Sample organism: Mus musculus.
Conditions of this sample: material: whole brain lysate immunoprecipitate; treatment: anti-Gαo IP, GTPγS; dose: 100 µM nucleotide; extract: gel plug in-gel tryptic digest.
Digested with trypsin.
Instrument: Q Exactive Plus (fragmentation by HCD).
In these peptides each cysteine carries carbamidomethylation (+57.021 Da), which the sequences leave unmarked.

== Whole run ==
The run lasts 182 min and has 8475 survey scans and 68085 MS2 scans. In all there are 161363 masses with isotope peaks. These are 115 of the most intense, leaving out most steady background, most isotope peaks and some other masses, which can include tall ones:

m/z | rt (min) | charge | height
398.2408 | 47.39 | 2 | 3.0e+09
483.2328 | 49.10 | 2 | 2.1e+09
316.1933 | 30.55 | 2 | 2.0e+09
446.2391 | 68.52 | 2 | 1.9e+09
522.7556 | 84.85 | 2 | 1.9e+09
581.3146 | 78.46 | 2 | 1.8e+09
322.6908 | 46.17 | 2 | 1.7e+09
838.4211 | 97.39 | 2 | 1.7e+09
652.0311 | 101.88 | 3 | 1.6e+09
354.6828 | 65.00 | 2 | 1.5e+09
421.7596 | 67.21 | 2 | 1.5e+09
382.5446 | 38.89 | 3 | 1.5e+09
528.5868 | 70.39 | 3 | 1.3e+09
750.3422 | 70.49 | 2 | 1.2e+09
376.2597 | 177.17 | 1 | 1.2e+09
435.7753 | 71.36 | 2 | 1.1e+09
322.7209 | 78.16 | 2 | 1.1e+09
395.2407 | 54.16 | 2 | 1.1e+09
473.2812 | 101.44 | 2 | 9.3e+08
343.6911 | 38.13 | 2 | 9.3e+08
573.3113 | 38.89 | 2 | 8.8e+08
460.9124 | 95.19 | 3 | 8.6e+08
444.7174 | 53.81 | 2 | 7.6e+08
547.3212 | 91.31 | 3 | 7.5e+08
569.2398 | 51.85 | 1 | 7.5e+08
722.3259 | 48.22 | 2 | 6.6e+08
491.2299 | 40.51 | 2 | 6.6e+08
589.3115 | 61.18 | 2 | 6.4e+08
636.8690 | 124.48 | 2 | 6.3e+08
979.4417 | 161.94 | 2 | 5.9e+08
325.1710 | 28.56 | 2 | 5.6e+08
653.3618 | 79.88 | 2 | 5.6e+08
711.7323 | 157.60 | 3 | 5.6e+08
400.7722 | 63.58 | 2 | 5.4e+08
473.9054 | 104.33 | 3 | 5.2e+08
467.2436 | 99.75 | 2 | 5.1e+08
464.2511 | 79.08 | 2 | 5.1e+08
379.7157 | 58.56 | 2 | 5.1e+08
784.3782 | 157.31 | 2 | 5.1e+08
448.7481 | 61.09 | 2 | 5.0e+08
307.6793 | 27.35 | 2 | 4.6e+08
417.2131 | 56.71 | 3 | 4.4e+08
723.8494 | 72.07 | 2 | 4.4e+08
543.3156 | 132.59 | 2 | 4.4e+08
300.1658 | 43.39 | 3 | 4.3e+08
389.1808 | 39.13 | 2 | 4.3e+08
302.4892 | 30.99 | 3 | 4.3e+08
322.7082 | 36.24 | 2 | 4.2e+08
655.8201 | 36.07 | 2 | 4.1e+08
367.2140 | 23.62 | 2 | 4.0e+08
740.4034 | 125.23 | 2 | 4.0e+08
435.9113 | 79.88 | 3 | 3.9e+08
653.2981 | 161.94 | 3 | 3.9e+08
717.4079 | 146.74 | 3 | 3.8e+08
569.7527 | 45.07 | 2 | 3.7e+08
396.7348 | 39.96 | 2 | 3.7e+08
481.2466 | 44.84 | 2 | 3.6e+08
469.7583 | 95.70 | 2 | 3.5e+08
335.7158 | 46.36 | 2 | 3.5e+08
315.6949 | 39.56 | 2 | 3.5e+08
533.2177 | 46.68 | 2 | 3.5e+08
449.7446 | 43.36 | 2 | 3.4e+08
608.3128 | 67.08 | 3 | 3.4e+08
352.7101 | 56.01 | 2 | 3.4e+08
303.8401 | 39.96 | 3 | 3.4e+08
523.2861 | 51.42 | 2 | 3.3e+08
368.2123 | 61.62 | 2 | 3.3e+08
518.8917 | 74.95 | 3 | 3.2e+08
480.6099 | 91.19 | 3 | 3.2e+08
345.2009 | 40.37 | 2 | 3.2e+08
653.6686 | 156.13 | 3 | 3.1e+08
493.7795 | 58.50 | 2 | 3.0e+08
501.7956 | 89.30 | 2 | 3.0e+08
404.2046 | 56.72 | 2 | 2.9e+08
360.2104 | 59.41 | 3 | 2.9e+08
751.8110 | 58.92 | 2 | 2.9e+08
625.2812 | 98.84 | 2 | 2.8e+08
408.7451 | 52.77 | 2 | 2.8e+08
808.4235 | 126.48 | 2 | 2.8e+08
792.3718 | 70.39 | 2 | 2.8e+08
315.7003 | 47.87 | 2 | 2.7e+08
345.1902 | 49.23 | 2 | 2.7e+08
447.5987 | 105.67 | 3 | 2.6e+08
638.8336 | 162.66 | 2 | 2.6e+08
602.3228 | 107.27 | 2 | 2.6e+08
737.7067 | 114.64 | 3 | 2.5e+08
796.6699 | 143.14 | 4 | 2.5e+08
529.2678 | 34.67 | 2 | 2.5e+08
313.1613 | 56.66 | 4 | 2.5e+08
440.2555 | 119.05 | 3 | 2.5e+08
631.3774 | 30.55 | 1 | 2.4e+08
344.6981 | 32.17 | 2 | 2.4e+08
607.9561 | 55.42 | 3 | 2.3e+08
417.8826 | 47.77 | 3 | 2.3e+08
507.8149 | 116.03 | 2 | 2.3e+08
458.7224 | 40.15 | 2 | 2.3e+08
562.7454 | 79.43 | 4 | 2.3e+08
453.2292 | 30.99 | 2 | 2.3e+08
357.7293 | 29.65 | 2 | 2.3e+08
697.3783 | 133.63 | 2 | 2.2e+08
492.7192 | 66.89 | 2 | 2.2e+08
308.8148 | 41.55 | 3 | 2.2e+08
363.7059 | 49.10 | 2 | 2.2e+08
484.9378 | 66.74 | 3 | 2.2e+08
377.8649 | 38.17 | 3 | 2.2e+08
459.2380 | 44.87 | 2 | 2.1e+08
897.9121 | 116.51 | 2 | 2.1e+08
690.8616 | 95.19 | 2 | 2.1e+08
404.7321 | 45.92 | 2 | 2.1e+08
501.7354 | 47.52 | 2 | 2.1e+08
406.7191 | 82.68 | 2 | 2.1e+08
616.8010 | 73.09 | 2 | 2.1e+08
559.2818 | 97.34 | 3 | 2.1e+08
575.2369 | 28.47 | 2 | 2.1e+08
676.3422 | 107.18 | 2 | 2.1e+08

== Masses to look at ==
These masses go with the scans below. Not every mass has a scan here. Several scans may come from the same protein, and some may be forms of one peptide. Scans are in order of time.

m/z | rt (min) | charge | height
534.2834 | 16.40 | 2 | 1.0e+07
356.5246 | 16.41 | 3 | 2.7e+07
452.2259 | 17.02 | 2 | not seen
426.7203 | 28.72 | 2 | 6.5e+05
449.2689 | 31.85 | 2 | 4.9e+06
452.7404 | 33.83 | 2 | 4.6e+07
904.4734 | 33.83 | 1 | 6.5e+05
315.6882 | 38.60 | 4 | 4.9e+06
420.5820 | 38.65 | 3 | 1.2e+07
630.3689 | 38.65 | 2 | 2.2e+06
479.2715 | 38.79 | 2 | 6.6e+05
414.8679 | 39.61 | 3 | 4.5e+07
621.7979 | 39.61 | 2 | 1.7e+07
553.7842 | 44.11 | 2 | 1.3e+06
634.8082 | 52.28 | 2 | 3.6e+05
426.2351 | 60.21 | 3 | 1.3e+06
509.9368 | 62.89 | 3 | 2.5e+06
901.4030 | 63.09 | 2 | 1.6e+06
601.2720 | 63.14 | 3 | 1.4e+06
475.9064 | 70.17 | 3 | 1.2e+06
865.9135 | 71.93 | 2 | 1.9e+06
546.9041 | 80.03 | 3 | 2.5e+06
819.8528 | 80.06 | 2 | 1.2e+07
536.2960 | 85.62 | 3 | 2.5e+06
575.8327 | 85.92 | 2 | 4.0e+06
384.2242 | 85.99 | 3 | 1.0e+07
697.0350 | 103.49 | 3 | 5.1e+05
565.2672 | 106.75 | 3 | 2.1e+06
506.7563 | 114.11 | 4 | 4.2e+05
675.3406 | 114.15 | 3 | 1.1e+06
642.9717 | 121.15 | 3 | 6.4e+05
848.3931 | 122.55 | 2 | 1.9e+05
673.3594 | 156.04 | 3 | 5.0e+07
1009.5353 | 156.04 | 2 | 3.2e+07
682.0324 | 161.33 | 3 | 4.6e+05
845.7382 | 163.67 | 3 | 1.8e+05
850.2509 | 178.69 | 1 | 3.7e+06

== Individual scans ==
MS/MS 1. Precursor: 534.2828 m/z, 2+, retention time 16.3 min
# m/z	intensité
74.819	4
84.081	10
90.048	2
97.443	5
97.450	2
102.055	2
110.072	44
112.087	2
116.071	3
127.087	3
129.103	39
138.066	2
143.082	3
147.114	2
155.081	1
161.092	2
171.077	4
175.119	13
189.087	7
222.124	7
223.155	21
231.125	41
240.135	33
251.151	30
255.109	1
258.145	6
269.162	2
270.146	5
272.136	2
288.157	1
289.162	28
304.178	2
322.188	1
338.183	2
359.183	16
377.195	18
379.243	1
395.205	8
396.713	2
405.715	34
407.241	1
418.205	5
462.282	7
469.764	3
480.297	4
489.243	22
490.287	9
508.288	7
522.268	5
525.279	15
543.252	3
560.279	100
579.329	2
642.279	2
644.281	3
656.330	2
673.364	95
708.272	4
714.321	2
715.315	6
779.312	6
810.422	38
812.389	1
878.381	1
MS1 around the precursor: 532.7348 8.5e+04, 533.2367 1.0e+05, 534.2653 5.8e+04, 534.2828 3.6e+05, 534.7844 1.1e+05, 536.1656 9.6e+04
Putative peptide: EKHLAAENR (prob. 0.99)
Peaks accounted for: 175.119 is y1 | 289.162 is y2 | 418.205 is y3 | 489.243 is y4 | 560.279 is y5 | 673.364 is y6 | 810.422 is y7 | 405.715 is y7++ | 469.764 is y8++ | 258.145 is b2 | 395.205 is b3 | 508.288 is b4 | 579.329 is b5 | 272.136 is y2-NH3 | 543.252 is y5-NH3 | 396.713 is y7-H2O++ | 240.135 is b2-H2O | 377.195 is b3-H2O | 102.055 is a1 | 480.297 is a4 | 525.279 is parent-H2O++ | 143.082 is int(AA) | 223.155 is int(HL-CO) | 251.151 is int(HL) | 322.188 is int(HLA) | 379.243 is int(KHL) | 84.081 is imm K-NH3 | 110.072 is imm H | 112.087 is imm R-NH3

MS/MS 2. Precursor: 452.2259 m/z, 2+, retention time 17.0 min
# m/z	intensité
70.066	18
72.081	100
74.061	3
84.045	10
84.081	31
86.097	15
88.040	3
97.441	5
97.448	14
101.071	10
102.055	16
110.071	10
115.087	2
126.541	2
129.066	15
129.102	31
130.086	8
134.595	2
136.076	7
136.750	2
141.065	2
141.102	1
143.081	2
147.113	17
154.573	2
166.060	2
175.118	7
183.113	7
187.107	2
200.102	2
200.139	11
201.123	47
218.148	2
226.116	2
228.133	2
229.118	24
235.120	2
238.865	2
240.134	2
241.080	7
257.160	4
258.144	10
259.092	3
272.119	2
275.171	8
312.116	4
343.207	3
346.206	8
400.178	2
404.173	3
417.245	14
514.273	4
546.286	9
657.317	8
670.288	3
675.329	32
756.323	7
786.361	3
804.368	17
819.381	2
Putative peptide: VEEEAAQK (prob. 0.99)
Peaks accounted for: 147.113 is y1 | 275.171 is y2 | 346.206 is y3 | 417.245 is y4 | 546.286 is y5 | 675.329 is y6 | 804.368 is y7 | 229.118 is b2 | 129.102 is y1-H2O | 130.086 is y1-NH3 | 257.160 is y2-H2O | 258.144 is y2-NH3 | 657.317 is y6-H2O | 786.361 is y7-H2O | 201.123 is a2 | 115.087 is int(AA-CO) | 143.081 is int(AA) | 200.102 is int(AQ) | 241.080 is int(EE-H2O) | 259.092 is int(EE) | 400.178 is int(EAAQ) | 72.081 is imm V | 84.045 is imm E-H2O | 84.081 is imm K-NH3 | 101.071 is imm Q | 102.055 is imm E

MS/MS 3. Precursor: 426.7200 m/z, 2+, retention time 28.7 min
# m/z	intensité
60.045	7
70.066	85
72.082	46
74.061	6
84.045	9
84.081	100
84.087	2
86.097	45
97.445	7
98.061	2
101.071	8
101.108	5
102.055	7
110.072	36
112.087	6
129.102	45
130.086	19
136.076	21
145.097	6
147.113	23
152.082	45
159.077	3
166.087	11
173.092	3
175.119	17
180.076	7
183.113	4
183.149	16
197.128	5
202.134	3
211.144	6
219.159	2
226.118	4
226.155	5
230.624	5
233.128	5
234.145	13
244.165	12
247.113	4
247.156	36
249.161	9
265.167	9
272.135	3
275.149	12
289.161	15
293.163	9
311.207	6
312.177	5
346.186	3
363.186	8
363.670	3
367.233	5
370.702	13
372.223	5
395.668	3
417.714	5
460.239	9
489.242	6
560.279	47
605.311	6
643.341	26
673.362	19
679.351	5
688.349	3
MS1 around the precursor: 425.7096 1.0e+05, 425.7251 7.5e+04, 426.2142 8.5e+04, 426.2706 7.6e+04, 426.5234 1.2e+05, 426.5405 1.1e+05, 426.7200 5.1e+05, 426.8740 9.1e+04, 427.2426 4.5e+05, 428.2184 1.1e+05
Relative to scan 1, the neutral mass is about 215.13 Da lighter. Recurring here: that scan's y1, y2, y4, y5 and y6. Shifted by that mass: that scan's b3 to 180.076 (b1 here), b4 to 293.163 (b2 here).
Putative peptide: [Acetyl]-HLAAENR (prob. 0.85)
Peaks accounted for: 175.119 is y1 | 289.161 is y2 | 489.242 is y4 | 560.279 is y5 | 673.362 is y6 | 180.076 is b1 | 293.163 is b2 | 272.135 is y2-NH3 | 275.149 is b2-H2O | 346.186 is b3-H2O | 152.082 is a1 | 265.167 is a2 | 417.714 is parent-H2O++ | 84.045 is imm E-H2O | 86.097 is imm L/I | 102.055 is imm E | 110.072 is imm H | 112.087 is imm R-NH3

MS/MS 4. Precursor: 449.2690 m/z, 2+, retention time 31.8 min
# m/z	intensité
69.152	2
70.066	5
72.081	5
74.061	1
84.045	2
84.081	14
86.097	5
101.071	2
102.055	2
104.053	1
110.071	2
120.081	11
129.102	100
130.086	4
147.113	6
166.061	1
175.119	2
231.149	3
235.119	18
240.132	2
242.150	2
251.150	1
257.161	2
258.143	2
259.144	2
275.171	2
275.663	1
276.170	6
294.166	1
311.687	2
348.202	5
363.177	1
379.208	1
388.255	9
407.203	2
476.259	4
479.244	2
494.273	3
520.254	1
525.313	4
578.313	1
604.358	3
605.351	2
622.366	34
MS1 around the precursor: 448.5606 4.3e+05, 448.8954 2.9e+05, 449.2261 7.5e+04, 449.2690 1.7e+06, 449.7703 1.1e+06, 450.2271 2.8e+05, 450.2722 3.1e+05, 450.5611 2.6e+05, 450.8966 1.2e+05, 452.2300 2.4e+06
Putative peptide: FKPHLQK (prob. 0.99)
Peaks accounted for: 147.113 is y1 | 275.171 is y2 | 388.255 is y3 | 525.313 is y4 | 622.366 is y5 | 311.687 is y5++ | 276.170 is b2 | 129.102 is y1-H2O | 130.086 is y1-NH3 | 257.161 is y2-H2O | 258.143 is y2-NH3 | 259.144 is b2-NH3 | 605.351 is b5-H2O | 348.202 is int(PHL) | 379.208 is int(HLQ) | 476.259 is int(PHLQ) | 70.066 is imm P | 84.045 is imm Q-NH3 | 84.081 is imm K-NH3 | 86.097 is imm L/I | 101.071 is imm Q | 110.071 is imm H | 120.081 is imm F

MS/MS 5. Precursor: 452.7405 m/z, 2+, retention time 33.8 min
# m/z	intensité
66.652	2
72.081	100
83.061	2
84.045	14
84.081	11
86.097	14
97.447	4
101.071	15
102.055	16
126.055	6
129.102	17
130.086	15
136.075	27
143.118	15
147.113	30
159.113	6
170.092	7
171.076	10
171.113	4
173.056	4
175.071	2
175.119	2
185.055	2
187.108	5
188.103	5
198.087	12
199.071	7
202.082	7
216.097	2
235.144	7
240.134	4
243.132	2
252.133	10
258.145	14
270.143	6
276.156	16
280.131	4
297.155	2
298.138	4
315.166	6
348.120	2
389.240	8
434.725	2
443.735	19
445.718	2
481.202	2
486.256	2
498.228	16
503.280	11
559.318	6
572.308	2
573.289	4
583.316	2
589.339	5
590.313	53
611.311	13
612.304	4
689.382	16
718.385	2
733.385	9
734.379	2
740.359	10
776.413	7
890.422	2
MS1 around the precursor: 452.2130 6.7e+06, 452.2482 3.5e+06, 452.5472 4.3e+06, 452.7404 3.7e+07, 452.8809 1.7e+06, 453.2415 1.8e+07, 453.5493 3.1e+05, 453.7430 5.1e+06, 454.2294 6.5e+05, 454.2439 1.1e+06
Putative peptide: QSVSNLEK (prob. 0.99)
Peaks accounted for: 147.113 is y1 | 276.156 is y2 | 389.240 is y3 | 503.280 is y4 | 590.313 is y5 | 689.382 is y6 | 776.413 is y7 | 216.097 is b2 | 315.166 is b3 | 129.102 is y1-H2O | 130.086 is y1-NH3 | 258.145 is y2-H2O | 486.256 is y4-NH3 | 572.308 is y5-H2O | 573.289 is y5-NH3 | 198.087 is b2-H2O | 199.071 is b2-NH3 | 297.155 is b3-H2O | 298.138 is b3-NH3 | 498.228 is b5-H2O | 611.311 is b6-H2O | 612.304 is b6-NH3 | 740.359 is b7-H2O | 101.071 is a1 | 188.103 is a2 | 443.735 is parent-H2O++ | 159.113 is int(SV-CO) | 187.108 is int(SV) | 202.082 is int(SN) | 243.132 is int(LE) | 72.081 is imm V | 84.045 is imm E-H2O | 84.081 is imm K-NH3 | 86.097 is imm L/I | 102.055 is imm E

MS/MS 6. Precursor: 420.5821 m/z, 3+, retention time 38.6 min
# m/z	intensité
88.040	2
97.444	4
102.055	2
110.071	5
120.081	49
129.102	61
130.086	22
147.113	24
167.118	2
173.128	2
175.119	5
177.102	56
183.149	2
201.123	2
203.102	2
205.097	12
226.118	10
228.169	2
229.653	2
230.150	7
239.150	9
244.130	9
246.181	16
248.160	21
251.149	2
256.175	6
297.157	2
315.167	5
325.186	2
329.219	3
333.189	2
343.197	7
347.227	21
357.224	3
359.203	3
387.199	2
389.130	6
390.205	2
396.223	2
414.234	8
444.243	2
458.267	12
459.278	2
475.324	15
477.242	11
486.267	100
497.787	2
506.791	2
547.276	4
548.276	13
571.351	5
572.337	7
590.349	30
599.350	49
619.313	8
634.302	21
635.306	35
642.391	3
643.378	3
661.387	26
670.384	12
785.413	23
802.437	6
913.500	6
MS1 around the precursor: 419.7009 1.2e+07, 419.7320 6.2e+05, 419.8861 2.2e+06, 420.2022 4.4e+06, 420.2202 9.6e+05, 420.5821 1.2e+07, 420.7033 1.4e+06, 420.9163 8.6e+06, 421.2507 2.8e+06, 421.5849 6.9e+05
Putative peptide: VRTELADKVTK (prob. 0.99)
Peaks accounted for: 147.113 is y1 | 248.160 is y2 | 347.227 is y3 | 475.324 is y4 | 590.349 is y5 | 661.387 is y6 | 256.175 is b2 | 357.224 is b3 | 486.267 is b4 | 599.350 is b5 | 670.384 is b6 | 785.413 is b7 | 913.500 is b8 | 506.791 is b9++ | 129.102 is y1-H2O | 130.086 is y1-NH3 | 230.150 is y2-H2O | 329.219 is y3-H2O | 229.653 is y4-NH3++ | 572.337 is y5-H2O | 643.378 is y6-H2O | 239.150 is b2-NH3 | 120.081 is b2-NH3++ | 497.787 is b9-H2O++ | 571.351 is a5 | 642.391 is a6 | 173.128 is int(VT-CO) | 201.123 is int(VT) | 228.169 is int(KV) | 244.130 is int(DK) | 315.167 is int(ADK) | 343.197 is int(DKV) | 387.199 is int(RTE) | 414.234 is int(ADKV) | 444.243 is int(DKVT) | 88.040 is imm D | 102.055 is imm E

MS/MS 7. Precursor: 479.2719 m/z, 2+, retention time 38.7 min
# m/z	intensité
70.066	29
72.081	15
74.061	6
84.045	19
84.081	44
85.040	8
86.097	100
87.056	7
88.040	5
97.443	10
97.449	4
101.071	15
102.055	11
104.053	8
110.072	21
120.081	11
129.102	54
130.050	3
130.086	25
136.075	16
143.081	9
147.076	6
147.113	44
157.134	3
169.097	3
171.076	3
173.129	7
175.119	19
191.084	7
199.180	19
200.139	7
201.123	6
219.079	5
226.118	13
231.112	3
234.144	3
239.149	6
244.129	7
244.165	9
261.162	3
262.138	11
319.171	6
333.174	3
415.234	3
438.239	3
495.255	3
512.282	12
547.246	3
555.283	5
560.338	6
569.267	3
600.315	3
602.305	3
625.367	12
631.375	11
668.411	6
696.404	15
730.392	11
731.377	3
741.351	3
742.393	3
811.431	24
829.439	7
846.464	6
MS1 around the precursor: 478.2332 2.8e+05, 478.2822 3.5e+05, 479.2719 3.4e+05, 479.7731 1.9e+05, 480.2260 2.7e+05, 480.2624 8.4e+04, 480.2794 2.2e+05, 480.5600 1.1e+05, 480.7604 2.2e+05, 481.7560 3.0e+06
Putative peptide: [Delta:H(2)C(2)]-VRTELADK (prob. 0.35)
Peaks accounted for: 147.113 is y1 | 262.138 is y2 | 333.174 is y3 | 512.282 is b4 | 625.367 is b5 | 696.404 is b6 | 811.431 is b7 | 129.102 is y1-H2O | 130.086 is y1-NH3 | 244.129 is y2-H2O | 495.255 is b4-NH3 | 668.411 is a6 | 72.081 is imm V | 74.061 is imm T | 84.045 is imm E-H2O | 84.081 is imm K-NH3 | 86.097 is imm L/I | 88.040 is imm D | 102.055 is imm E

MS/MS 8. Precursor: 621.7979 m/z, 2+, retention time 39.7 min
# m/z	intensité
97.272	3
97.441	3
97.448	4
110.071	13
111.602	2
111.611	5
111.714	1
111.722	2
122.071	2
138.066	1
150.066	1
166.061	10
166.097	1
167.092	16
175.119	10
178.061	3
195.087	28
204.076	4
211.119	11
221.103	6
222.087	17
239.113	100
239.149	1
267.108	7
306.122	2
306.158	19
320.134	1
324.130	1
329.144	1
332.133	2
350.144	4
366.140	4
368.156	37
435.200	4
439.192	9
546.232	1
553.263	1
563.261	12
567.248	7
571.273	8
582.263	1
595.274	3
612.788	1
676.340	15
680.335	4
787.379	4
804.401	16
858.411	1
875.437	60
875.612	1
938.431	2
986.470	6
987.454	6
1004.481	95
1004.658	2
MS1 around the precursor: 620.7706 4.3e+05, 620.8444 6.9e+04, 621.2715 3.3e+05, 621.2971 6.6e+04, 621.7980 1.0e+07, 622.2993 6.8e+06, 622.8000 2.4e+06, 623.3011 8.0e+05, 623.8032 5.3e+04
Putative peptide: THEAQIQEMR (prob. 0.99)
Peaks accounted for: 175.119 is y1 | 306.158 is y2 | 435.200 is y3 | 563.261 is y4 | 676.340 is y5 | 804.401 is y6 | 875.437 is y7 | 1004.481 is y8 | 571.273 is y9++ | 239.113 is b2 | 368.156 is b3 | 439.192 is b4 | 567.248 is b5 | 680.335 is b6 | 546.232 is y4-NH3 | 787.379 is y6-NH3 | 858.411 is y7-NH3 | 986.470 is y8-H2O | 987.454 is y8-NH3 | 221.103 is b2-H2O | 350.144 is b3-H2O | 211.119 is a2 | 612.788 is parent-H2O++ | 267.108 is int(HE) | 329.144 is int(EAQ) | 110.071 is imm H

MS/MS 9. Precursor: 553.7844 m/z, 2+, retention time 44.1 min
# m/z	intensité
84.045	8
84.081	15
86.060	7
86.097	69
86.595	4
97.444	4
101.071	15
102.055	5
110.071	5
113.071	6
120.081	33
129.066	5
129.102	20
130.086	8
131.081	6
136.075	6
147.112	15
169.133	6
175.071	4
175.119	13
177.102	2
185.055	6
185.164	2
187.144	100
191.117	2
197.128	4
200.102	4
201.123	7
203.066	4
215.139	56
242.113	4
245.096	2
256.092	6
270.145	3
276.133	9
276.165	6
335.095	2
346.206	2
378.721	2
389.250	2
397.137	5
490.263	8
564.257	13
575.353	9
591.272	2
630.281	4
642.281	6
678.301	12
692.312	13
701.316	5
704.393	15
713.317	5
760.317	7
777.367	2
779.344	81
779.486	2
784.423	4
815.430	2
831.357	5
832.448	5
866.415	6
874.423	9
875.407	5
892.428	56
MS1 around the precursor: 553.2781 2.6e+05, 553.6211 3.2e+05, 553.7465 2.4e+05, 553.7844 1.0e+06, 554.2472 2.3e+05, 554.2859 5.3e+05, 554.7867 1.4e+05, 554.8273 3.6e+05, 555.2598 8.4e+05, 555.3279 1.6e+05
Putative peptide: TLISQCQTR (prob. 0.99)
Peaks accounted for: 175.119 is y1 | 276.165 is y2 | 564.257 is y4 | 692.312 is y5 | 779.344 is y6 | 892.428 is y7 | 215.139 is b2 | 874.423 is y7-H2O | 875.407 is y7-NH3 | 197.128 is b2-H2O | 187.144 is a2 | 201.123 is int(IS) | 84.045 is imm Q-NH3 | 86.097 is imm L/I | 101.071 is imm Q

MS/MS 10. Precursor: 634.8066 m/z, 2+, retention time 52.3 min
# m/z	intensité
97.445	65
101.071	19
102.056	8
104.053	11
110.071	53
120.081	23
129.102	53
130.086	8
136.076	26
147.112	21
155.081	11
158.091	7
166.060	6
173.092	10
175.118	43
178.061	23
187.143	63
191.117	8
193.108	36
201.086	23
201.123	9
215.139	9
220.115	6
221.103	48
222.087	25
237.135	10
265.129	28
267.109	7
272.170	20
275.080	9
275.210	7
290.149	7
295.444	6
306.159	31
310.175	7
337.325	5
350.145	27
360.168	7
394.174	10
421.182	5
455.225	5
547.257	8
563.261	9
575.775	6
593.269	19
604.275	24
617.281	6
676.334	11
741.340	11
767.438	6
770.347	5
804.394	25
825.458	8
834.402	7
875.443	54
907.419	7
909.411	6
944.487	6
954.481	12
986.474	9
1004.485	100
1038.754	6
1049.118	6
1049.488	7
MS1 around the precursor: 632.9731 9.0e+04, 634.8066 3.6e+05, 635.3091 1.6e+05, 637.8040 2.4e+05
Compared with scan 8, the neutral mass is about 26.02 Da heavier. The peaks in common include scan 8's y1, y2, y4, y5, y6, y7 and y8. Shifted by that mass: that scan's b2 to 265.129, b3 to 394.174, b5 to 593.269.
Putative peptide: [Delta:H(2)C(2)]-THEAQIQEMR (prob. 0.70)
Peaks accounted for: 175.118 is y1 | 306.159 is y2 | 563.261 is y4 | 676.334 is y5 | 804.394 is y6 | 875.443 is y7 | 1004.485 is y8 | 265.129 is b2 | 394.174 is b3 | 593.269 is b5 | 834.402 is b7 | 158.091 is y1-NH3 | 986.474 is y8-H2O | 237.135 is a2 | 101.071 is imm Q | 102.056 is imm E | 104.053 is imm M | 110.071 is imm H

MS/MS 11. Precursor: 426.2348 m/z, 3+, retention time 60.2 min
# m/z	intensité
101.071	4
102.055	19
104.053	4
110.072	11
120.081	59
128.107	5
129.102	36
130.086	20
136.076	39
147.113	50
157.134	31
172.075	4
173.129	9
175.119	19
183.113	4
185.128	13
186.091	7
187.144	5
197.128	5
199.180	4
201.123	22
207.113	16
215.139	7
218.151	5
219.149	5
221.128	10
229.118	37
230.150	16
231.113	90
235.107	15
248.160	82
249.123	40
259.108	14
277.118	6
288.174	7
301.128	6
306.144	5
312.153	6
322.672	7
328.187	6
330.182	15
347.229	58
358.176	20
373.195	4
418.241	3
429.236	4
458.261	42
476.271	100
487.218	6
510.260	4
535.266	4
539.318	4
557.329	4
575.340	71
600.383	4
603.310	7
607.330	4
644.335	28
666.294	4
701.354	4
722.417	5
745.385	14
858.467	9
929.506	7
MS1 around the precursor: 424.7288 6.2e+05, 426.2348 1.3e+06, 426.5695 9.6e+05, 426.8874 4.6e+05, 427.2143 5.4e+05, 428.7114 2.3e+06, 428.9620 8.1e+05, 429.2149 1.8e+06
Putative peptide: LAYAITPEKDR (prob. 0.99)
Peaks accounted for: 175.119 is y1 | 418.241 is y3 | 644.335 is y5 | 322.672 is y5++ | 745.385 is y6 | 373.195 is y6++ | 858.467 is y7 | 929.506 is y8 | 185.128 is b2 | 330.182 is b3-H2O | 157.134 is a2 | 102.055 is imm E | 136.076 is imm Y

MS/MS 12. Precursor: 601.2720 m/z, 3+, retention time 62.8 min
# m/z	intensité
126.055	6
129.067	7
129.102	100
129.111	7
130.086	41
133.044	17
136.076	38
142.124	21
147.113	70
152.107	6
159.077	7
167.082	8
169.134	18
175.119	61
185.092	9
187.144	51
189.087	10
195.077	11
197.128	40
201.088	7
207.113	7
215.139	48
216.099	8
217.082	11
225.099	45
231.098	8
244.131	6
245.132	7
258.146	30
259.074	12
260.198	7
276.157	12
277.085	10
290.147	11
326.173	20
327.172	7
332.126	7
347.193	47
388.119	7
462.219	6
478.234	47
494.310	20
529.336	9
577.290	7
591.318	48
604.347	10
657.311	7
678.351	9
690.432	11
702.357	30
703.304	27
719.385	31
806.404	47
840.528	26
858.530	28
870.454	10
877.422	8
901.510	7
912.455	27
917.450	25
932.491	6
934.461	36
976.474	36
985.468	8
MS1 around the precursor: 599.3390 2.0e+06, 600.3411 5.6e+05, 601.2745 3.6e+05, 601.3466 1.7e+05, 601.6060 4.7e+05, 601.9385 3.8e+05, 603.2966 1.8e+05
Putative peptide: LTEM[Oxidation]ETM[Oxidation]QSQLMAEK (prob. 0.99)
Peaks accounted for: 147.113 is y1 | 276.157 is y2 | 347.193 is y3 | 478.234 is y4 | 591.318 is y5 | 719.385 is y6 | 806.404 is y7 | 934.461 is y8 | 215.139 is b2 | 129.102 is y1-H2O | 130.086 is y1-NH3 | 258.146 is y2-H2O | 702.357 is y6-NH3 | 917.450 is y8-NH3 | 197.128 is b2-H2O | 326.173 is b3-H2O | 657.311 is b6-CH4SO | 703.304 is b6-H2O | 187.144 is a2 | 201.088 is int(AE) | 216.099 is int(QS) | 231.098 is int(TE) | 245.132 is int(LM) | 259.074 is int(EM[Oxidation]-H2O) | 277.085 is int(EM[Oxidation]) | 332.126 is int(MAE)

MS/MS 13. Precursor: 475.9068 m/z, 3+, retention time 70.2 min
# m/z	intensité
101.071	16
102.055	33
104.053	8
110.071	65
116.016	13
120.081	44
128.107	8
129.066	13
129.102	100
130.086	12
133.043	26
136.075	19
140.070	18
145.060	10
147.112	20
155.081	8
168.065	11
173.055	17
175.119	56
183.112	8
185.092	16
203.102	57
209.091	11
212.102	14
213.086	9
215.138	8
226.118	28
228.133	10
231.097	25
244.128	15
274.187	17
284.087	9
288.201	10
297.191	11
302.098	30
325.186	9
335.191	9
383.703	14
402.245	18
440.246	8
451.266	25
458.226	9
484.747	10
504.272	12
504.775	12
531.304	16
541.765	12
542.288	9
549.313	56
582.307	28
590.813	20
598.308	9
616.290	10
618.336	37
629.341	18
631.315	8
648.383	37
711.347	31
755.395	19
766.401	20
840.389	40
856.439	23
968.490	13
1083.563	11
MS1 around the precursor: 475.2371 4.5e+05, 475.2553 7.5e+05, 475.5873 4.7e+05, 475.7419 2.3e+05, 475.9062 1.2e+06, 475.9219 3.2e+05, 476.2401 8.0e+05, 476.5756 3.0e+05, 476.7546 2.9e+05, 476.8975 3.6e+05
Putative peptide: TELNKEEMYIR (prob. 0.99)
Peaks accounted for: 175.119 is y1 | 288.201 is y2 | 451.266 is y3 | 582.307 is y4 | 711.347 is y5 | 840.389 is y6 | 968.490 is y7 | 484.747 is y7++ | 541.765 is y8++ | 598.308 is y9++ | 231.097 is b2 | 458.226 is b4 | 213.086 is b2-H2O | 203.102 is a2 | 102.055 is imm E | 104.053 is imm M | 136.075 is imm Y

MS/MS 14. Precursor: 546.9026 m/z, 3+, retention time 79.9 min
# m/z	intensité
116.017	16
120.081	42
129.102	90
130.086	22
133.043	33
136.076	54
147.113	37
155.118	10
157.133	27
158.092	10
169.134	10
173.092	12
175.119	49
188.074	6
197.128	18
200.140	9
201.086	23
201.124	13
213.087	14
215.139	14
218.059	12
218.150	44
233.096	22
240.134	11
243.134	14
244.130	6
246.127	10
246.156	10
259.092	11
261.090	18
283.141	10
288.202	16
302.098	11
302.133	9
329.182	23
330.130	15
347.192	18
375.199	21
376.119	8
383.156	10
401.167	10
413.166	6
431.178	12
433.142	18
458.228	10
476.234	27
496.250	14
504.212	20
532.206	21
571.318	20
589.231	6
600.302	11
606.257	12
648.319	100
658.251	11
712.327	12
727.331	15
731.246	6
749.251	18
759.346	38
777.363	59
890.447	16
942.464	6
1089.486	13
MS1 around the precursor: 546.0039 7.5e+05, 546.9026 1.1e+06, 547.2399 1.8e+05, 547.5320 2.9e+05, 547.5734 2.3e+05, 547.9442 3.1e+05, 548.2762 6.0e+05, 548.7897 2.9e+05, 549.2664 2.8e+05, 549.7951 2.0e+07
Putative peptide: MEDGVGCLETAEEAK (prob. 0.99)
Peaks accounted for: 147.113 is y1 | 218.150 is y2 | 347.192 is y3 | 476.234 is y4 | 648.319 is y6 | 777.363 is y7 | 890.447 is y8 | 261.090 is b2 | 376.119 is b3 | 433.142 is b4 | 532.206 is b5 | 589.231 is b6 | 129.102 is y1-H2O | 130.086 is y1-NH3 | 200.140 is y2-H2O | 201.124 is y2-NH3 | 329.182 is y3-H2O | 458.228 is y4-H2O | 759.346 is y7-H2O | 1089.486 is y10-H2O | 731.246 is b7-H2O | 233.096 is a2 | 504.212 is a5 | 173.092 is int(TA) | 201.086 is int(AE) | 215.139 is int(LE-CO) | 218.059 is int(GC) | 243.134 is int(LE) | 259.092 is int(EE) | 302.098 is int(EDG) | 302.133 is int(ETA) | 330.130 is int(AEE) | 401.167 is int(EDGV) | 431.178 is int(ETAE) | 133.043 is imm C(cam)

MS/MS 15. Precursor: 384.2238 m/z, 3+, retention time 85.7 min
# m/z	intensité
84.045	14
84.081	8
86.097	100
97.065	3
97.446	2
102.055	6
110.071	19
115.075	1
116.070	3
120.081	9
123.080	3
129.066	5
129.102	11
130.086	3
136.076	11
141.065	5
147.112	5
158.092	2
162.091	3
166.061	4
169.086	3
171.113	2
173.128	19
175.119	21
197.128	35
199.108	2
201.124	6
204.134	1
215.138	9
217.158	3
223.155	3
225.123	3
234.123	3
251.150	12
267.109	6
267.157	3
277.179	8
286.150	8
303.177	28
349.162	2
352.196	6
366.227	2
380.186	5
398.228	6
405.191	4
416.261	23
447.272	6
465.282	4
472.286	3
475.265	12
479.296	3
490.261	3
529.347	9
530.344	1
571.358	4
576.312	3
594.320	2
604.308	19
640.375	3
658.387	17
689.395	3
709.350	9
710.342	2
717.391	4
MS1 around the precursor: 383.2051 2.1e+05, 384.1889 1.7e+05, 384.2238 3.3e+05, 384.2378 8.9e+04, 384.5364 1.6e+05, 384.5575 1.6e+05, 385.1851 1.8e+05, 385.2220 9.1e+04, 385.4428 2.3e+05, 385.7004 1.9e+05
Putative peptide: ELLHEIIQR (prob. 0.99)
Peaks accounted for: 175.119 is y1 | 303.177 is y2 | 416.261 is y3 | 529.347 is y4 | 658.387 is y5 | 398.228 is y6++ | 158.092 is y1-NH3 | 286.150 is y2-NH3 | 640.375 is y5-H2O | 225.123 is b2-H2O | 475.265 is b4-H2O | 604.308 is b5-H2O | 717.391 is b6-H2O | 102.055 is a1 | 215.138 is a2 | 223.155 is int(LH-CO) | 251.150 is int(LH) | 267.109 is int(HE) | 84.045 is imm E-H2O | 86.097 is imm L/I | 110.071 is imm H

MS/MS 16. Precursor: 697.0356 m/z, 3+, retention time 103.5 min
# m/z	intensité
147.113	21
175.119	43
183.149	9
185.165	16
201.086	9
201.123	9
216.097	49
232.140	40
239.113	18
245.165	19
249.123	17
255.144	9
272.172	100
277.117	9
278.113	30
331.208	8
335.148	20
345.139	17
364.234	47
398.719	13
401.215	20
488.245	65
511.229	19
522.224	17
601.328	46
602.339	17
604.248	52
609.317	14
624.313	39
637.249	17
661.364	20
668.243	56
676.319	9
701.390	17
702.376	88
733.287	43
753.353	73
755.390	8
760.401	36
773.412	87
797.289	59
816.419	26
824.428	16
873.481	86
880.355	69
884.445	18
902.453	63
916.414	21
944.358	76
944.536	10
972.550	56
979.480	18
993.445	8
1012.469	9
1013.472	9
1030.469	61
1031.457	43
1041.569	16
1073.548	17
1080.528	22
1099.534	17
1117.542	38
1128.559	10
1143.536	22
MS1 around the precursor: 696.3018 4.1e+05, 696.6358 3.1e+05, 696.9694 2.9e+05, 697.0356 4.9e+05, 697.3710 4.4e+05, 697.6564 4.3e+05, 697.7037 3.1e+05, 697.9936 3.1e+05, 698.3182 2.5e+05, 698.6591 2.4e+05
Putative peptide: LLHPSPDLVSQEATLSEPR (prob. 0.99)
Peaks accounted for: 175.119 is y1 | 272.172 is y2 | 401.215 is y3 | 488.245 is y4 | 601.328 is y5 | 702.376 is y6 | 773.412 is y7 | 902.453 is y8 | 1117.542 is y10 | 364.234 is b3 | 760.401 is b7 | 873.481 is b8 | 972.550 is b9 | 255.144 is y2-NH3 | 884.445 is y8-H2O | 1099.534 is y10-H2O | 1041.569 is b10-H2O | 201.086 is int(EA) | 201.123 is int(LS) | 216.097 is int(SQ) | 345.139 is int(SQE)
Further peaks fit a co-eluting peptide: THNSALEYNIFEGM[Oxidation]ECR (3+), giving 239.113 is b2 | 335.148 is y2 | 511.229 is b5 | 624.313 is b6 | 668.243 is y5 | 753.353 is b7 | 797.289 is y6 | 916.414 is b8 | 944.358 is y7 | 1143.536 is b10

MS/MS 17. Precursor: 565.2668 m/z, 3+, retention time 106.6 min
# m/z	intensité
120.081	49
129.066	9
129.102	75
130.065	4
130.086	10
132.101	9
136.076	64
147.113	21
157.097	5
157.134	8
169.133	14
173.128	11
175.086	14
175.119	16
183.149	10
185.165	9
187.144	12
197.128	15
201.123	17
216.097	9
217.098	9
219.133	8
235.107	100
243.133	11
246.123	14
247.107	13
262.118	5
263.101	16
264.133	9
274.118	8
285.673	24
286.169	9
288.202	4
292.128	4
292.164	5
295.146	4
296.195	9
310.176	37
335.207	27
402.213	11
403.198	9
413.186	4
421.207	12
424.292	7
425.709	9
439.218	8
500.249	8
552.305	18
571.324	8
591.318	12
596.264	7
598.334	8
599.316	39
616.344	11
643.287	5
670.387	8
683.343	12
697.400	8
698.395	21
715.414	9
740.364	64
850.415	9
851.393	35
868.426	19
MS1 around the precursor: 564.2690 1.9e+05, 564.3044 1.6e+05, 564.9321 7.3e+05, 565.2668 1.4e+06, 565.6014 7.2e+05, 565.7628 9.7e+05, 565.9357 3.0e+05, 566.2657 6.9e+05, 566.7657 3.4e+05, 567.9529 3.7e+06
Putative peptide: NNQFNQDELALMEK (prob. 0.60)
Peaks accounted for: 147.113 is y1 | 591.318 is y5 | 129.102 is y1-H2O | 130.086 is y1-NH3 | 120.081 is imm F
Further peaks fit a co-eluting peptide: DFQGMLEYK (2+), giving 263.101 is b2 | 310.176 is y2 | 439.218 is y3 | 552.305 is y4 | 683.343 is y5 | 740.364 is y6 | 868.426 is y7

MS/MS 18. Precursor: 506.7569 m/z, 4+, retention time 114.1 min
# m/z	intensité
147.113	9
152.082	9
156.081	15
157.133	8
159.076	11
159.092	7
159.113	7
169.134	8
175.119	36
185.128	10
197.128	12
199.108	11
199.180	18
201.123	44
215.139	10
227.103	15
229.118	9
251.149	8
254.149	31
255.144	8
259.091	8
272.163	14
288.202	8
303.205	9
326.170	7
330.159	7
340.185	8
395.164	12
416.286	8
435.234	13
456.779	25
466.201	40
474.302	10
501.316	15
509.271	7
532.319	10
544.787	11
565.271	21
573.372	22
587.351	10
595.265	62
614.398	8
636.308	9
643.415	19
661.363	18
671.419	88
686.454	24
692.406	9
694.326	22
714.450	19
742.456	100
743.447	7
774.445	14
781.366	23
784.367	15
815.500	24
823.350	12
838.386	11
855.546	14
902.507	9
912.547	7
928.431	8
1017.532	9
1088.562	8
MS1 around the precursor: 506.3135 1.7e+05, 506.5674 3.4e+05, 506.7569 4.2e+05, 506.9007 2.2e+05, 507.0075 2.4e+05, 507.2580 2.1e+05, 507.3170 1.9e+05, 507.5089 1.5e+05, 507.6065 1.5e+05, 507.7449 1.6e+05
Putative peptide: [Acetyl]-HSQAVEELADQLEQTKR (prob. 0.85)
Peaks accounted for: 175.119 is y1 | 532.319 is y4 | 661.363 is y5 | 774.445 is y6 | 902.507 is y7 | 1017.532 is y8 | 509.271 is y8++ | 1088.562 is y9 | 544.787 is y9++ | 395.164 is b3 | 466.201 is b4 | 565.271 is b5 | 694.326 is b6 | 823.350 is b7 | 152.082 is a1

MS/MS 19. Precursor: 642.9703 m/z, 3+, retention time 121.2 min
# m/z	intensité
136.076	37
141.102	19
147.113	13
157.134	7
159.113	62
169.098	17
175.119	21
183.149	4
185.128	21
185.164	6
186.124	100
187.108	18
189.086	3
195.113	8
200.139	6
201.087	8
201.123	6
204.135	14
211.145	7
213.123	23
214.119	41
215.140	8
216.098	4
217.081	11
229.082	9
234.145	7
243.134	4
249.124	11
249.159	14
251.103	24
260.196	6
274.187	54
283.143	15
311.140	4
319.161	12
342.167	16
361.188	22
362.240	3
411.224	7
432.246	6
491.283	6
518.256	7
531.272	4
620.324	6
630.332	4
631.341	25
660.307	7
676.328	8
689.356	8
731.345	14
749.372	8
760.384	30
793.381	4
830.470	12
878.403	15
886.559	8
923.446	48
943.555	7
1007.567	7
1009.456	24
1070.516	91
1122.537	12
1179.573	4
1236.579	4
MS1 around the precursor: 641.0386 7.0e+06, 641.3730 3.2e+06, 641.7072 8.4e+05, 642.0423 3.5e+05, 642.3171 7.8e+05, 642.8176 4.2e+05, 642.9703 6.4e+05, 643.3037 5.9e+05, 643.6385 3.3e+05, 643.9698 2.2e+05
Putative peptide: [Acetyl]-VAEFTTNLMEEEEKSK (prob. 0.90)
Peaks accounted for: 147.113 is y1 | 234.145 is y2 | 362.240 is y3 | 491.283 is y4 | 620.324 is y5 | 749.372 is y6 | 878.403 is y7 | 1009.456 is y8 | 1122.537 is y9 | 1236.579 is y10 | 793.381 is y13++ | 213.123 is b2 | 342.167 is b3 | 660.307 is y11-H2O++ | 195.113 is b2-H2O | 185.128 is a2

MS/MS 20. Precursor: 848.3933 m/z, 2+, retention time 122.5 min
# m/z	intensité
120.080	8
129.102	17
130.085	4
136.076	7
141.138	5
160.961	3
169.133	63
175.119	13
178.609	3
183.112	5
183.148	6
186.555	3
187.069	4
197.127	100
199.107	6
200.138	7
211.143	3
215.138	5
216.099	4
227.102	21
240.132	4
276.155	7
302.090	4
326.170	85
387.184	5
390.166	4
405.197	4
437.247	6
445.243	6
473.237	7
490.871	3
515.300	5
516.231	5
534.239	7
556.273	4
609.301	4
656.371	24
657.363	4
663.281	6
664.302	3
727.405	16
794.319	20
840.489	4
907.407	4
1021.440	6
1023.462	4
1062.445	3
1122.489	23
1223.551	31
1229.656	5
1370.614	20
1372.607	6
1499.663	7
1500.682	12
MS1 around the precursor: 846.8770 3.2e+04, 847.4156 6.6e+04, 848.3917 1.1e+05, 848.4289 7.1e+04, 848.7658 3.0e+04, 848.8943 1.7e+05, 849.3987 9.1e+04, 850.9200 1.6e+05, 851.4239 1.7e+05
Putative peptide: [Delta:H(2)C(2)]-VAEFTTNLMEEEEK (prob. 0.85)
Peaks accounted for: 276.155 is y2 | 405.197 is y3 | 534.239 is y4 | 663.281 is y5 | 794.319 is y6 | 907.407 is y7 | 1021.440 is y8 | 1122.489 is y9 | 1223.551 is y10 | 1370.614 is y11 | 1499.663 is y12 | 197.127 is b2 | 326.170 is b3 | 473.237 is b4 | 129.102 is y1-H2O | 130.085 is y1-NH3 | 387.184 is y3-H2O | 516.231 is y4-H2O | 556.273 is b5-H2O | 169.133 is a2 | 445.243 is a4 | 216.099 is int(TN) | 120.080 is imm F

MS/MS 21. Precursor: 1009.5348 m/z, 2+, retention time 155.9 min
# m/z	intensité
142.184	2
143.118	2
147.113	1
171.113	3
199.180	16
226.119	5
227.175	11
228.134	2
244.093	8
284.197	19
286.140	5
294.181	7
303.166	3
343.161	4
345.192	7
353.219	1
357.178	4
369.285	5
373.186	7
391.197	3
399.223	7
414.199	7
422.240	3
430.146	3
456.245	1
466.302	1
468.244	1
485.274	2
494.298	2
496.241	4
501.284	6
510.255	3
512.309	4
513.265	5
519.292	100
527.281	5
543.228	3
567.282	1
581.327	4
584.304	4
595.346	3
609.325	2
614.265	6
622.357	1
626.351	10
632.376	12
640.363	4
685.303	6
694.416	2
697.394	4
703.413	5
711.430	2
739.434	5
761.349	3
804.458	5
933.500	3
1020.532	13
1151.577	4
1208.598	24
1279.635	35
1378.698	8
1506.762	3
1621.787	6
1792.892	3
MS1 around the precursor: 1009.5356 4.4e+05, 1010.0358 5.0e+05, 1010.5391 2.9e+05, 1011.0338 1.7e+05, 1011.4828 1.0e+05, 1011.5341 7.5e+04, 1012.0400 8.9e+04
Putative peptide: IIGLDQVAGMSETALPGAFK (prob. 0.99)
Peaks accounted for: 147.113 is y1 | 294.181 is y2 | 422.240 is y4 | 519.292 is y5 | 632.376 is y6 | 703.413 is y7 | 804.458 is y8 | 933.500 is y9 | 1020.532 is y10 | 1151.577 is y11 | 1208.598 is y12 | 1279.635 is y13 | 1378.698 is y14 | 1506.762 is y15 | 1621.787 is y16 | 227.175 is b2 | 284.197 is b3 | 512.309 is b5 | 640.363 is b6 | 739.434 is b7 | 567.282 is y11-H2O++ | 494.298 is b5-H2O | 622.357 is b6-H2O | 199.180 is a2 | 143.118 is int(IG-CO) | 171.113 is int(IG) | 226.119 is int(PGA) | 228.134 is int(QV) | 244.093 is int(DQ) | 286.140 is int(GLD) | 343.161 is int(DQV) | 357.178 is int(LDQ) | 373.186 is int(PGAF) | 399.223 is int(IGLD) | 414.199 is int(GLDQ) | 456.245 is int(LDQV)

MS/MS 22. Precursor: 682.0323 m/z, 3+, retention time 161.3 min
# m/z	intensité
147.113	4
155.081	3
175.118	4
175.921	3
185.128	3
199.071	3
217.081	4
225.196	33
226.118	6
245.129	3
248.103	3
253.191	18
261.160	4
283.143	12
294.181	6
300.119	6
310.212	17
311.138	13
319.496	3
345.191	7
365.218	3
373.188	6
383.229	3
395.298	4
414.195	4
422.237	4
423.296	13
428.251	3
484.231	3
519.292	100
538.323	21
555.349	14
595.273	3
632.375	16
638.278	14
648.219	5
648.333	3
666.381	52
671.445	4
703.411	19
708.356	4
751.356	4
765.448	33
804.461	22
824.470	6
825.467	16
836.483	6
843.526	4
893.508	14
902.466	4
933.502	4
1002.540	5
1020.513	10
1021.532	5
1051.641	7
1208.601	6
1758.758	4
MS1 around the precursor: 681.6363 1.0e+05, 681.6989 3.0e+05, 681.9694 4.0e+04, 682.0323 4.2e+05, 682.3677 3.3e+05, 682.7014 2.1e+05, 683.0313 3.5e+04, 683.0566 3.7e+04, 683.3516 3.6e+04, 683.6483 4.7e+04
Compared with scan 21, this peptide measures about 26.02 Da heavier. Shared peaks include that scan's y2, y4, y5, y6, y7, y8, y9 and y12. Shifted by that mass: that scan's b2 to 253.191, b3 to 310.212, b5 to 538.323, b6 to 666.381, b7 to 765.448.
Putative peptide: [Delta:H(2)C(2)]-IIGLDQVAGMSETALPGAFK (prob. 0.90)
Peaks accounted for: 147.113 is y1 | 294.181 is y2 | 365.218 is y3 | 422.237 is y4 | 519.292 is y5 | 632.375 is y6 | 703.411 is y7 | 804.461 is y8 | 933.502 is y9 | 1208.601 is y12 | 253.191 is b2 | 310.212 is b3 | 423.296 is b4 | 538.323 is b5 | 666.381 is b6 | 765.448 is b7 | 836.483 is b8 | 893.508 is b9 | 225.196 is a2 | 395.298 is a4 | 155.081 is int(PG) | 185.128 is int(AL) | 199.071 is int(SE-H2O) | 217.081 is int(SE) | 226.118 is int(PGA) | 373.188 is int(PGAF) | 383.229 is int(TALP) | 414.195 is int(GLDQ)

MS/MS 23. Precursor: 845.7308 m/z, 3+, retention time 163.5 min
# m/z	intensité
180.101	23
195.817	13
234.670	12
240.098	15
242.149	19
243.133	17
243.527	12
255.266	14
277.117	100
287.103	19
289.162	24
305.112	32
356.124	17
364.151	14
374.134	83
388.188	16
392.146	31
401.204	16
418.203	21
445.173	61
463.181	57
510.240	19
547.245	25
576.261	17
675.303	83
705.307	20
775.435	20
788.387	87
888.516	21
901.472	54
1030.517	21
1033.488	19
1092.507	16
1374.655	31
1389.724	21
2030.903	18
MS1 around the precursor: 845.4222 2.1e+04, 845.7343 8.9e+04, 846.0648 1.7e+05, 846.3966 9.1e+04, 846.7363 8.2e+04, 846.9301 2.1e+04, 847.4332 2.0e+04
Putative peptide: [Acetyl]-DFSALESQLQDTQELLQEENR (prob. 0.90)
Peaks accounted for: 289.162 is y2 | 418.203 is y3 | 547.245 is y4 | 675.303 is y5 | 788.387 is y6 | 901.472 is y7 | 1030.517 is y8 | 1374.655 is y11 | 305.112 is b2 | 392.146 is b3 | 463.181 is b4 | 576.261 is b5 | 705.307 is b6 | 1033.488 is b9 | 287.103 is b2-H2O | 374.134 is b3-H2O | 445.173 is b4-H2O | 277.117 is a2 | 364.151 is a3 | 242.149 is int(QL) | 243.133 is int(LE) | 401.204 is int(SALE)

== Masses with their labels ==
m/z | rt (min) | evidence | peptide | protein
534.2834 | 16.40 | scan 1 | EKHLAAENR | Myh9
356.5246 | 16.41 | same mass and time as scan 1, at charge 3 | EKHLAAENR | Myh9
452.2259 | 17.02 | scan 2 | VEEEAAQK | Myh9
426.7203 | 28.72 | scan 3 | [Acetyl]-HLAAENR | Myh9
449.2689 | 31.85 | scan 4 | FKPHLQK | Tnfaip8
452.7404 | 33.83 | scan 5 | QSVSNLEK | Myh9
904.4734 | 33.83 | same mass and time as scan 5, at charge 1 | QSVSNLEK | Myh9
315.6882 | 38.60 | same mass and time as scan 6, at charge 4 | VRTELADKVTK | Myh9
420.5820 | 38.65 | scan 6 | VRTELADKVTK | Myh9
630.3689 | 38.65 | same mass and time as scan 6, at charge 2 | VRTELADKVTK | Myh9
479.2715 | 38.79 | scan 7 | [Delta:H(2)C(2)]-VRTELADK (only a guess) | Myh9 (or a close relative), if the peptide is right
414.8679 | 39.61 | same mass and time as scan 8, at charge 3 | THEAQIQEMR | Myh9
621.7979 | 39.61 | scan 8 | THEAQIQEMR | Myh9
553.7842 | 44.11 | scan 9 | TLISQCQTR | Dock4
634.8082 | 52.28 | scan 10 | [Delta:H(2)C(2)]-THEAQIQEMR (uncertain) | Myh9, if the peptide is right
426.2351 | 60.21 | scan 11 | LAYAITPEKDR | Slc6a3
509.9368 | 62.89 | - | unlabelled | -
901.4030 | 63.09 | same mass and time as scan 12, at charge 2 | LTEM[Oxidation]ETM[Oxidation]QSQLMAEK | Myh9
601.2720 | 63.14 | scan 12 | LTEM[Oxidation]ETM[Oxidation]QSQLMAEK | Myh9
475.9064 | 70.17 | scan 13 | TELNKEEMYIR | Dock4
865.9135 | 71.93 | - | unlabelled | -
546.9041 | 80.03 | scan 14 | MEDGVGCLETAEEAK | Myh9
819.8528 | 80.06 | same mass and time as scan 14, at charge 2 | MEDGVGCLETAEEAK | Myh9
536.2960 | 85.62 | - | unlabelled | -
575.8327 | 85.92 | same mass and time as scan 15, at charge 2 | ELLHEIIQR | Tnfaip8
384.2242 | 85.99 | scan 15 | ELLHEIIQR | Tnfaip8
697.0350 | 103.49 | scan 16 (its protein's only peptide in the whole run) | LLHPSPDLVSQEATLSEPR | Cmip (rests on one peptide)
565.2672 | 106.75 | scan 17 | NNQFNQDELALMEK (uncertain) | Tnfaip8, if the peptide is right
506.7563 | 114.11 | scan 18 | [Acetyl]-HSQAVEELADQLEQTKR | Myh9
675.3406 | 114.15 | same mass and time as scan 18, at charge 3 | [Acetyl]-HSQAVEELADQLEQTKR | Myh9
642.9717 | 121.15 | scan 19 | [Acetyl]-VAEFTTNLMEEEEKSK | Myh9
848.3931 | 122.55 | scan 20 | [Delta:H(2)C(2)]-VAEFTTNLMEEEEK | Myh9
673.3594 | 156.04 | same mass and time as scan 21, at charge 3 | IIGLDQVAGMSETALPGAFK | Myh9
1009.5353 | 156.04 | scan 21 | IIGLDQVAGMSETALPGAFK | Myh9
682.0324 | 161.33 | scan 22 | [Delta:H(2)C(2)]-IIGLDQVAGMSETALPGAFK | Myh9
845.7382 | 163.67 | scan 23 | [Acetyl]-DFSALESQLQDTQELLQEENR | Myh9
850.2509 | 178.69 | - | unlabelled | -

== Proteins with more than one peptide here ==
- Scans 1, 2, 3, 5, 6, 8, 12, 14, 18, 19, 20, 21, 22 and 23: 13 peptides of Myosin-9 (Myh9, Q8VDD5). These scans cover residues 618-637, 859-882, 1001-1016, 1092-1099, 1182-1191, 1194-1210, 1267-1277, 1302-1322, 1373-1387 and 1434-1441 of its 1960 residues. Scans 7 and 10 may belong here too.
- Scans 4 and 15: 2 peptides of Tumor necrosis factor alpha-induced protein 8 (Tnfaip8, Q921Z5). These scans cover residues 137-145 and 178-184 of its 198 residues. Scan 17 may belong here too.
- Scans 9 and 13: 2 peptides of Dedicator of cytokinesis protein 4 (Dock4, P59764). These scans cover residues 1200-1210 and 1494-1502 of its 1978 residues.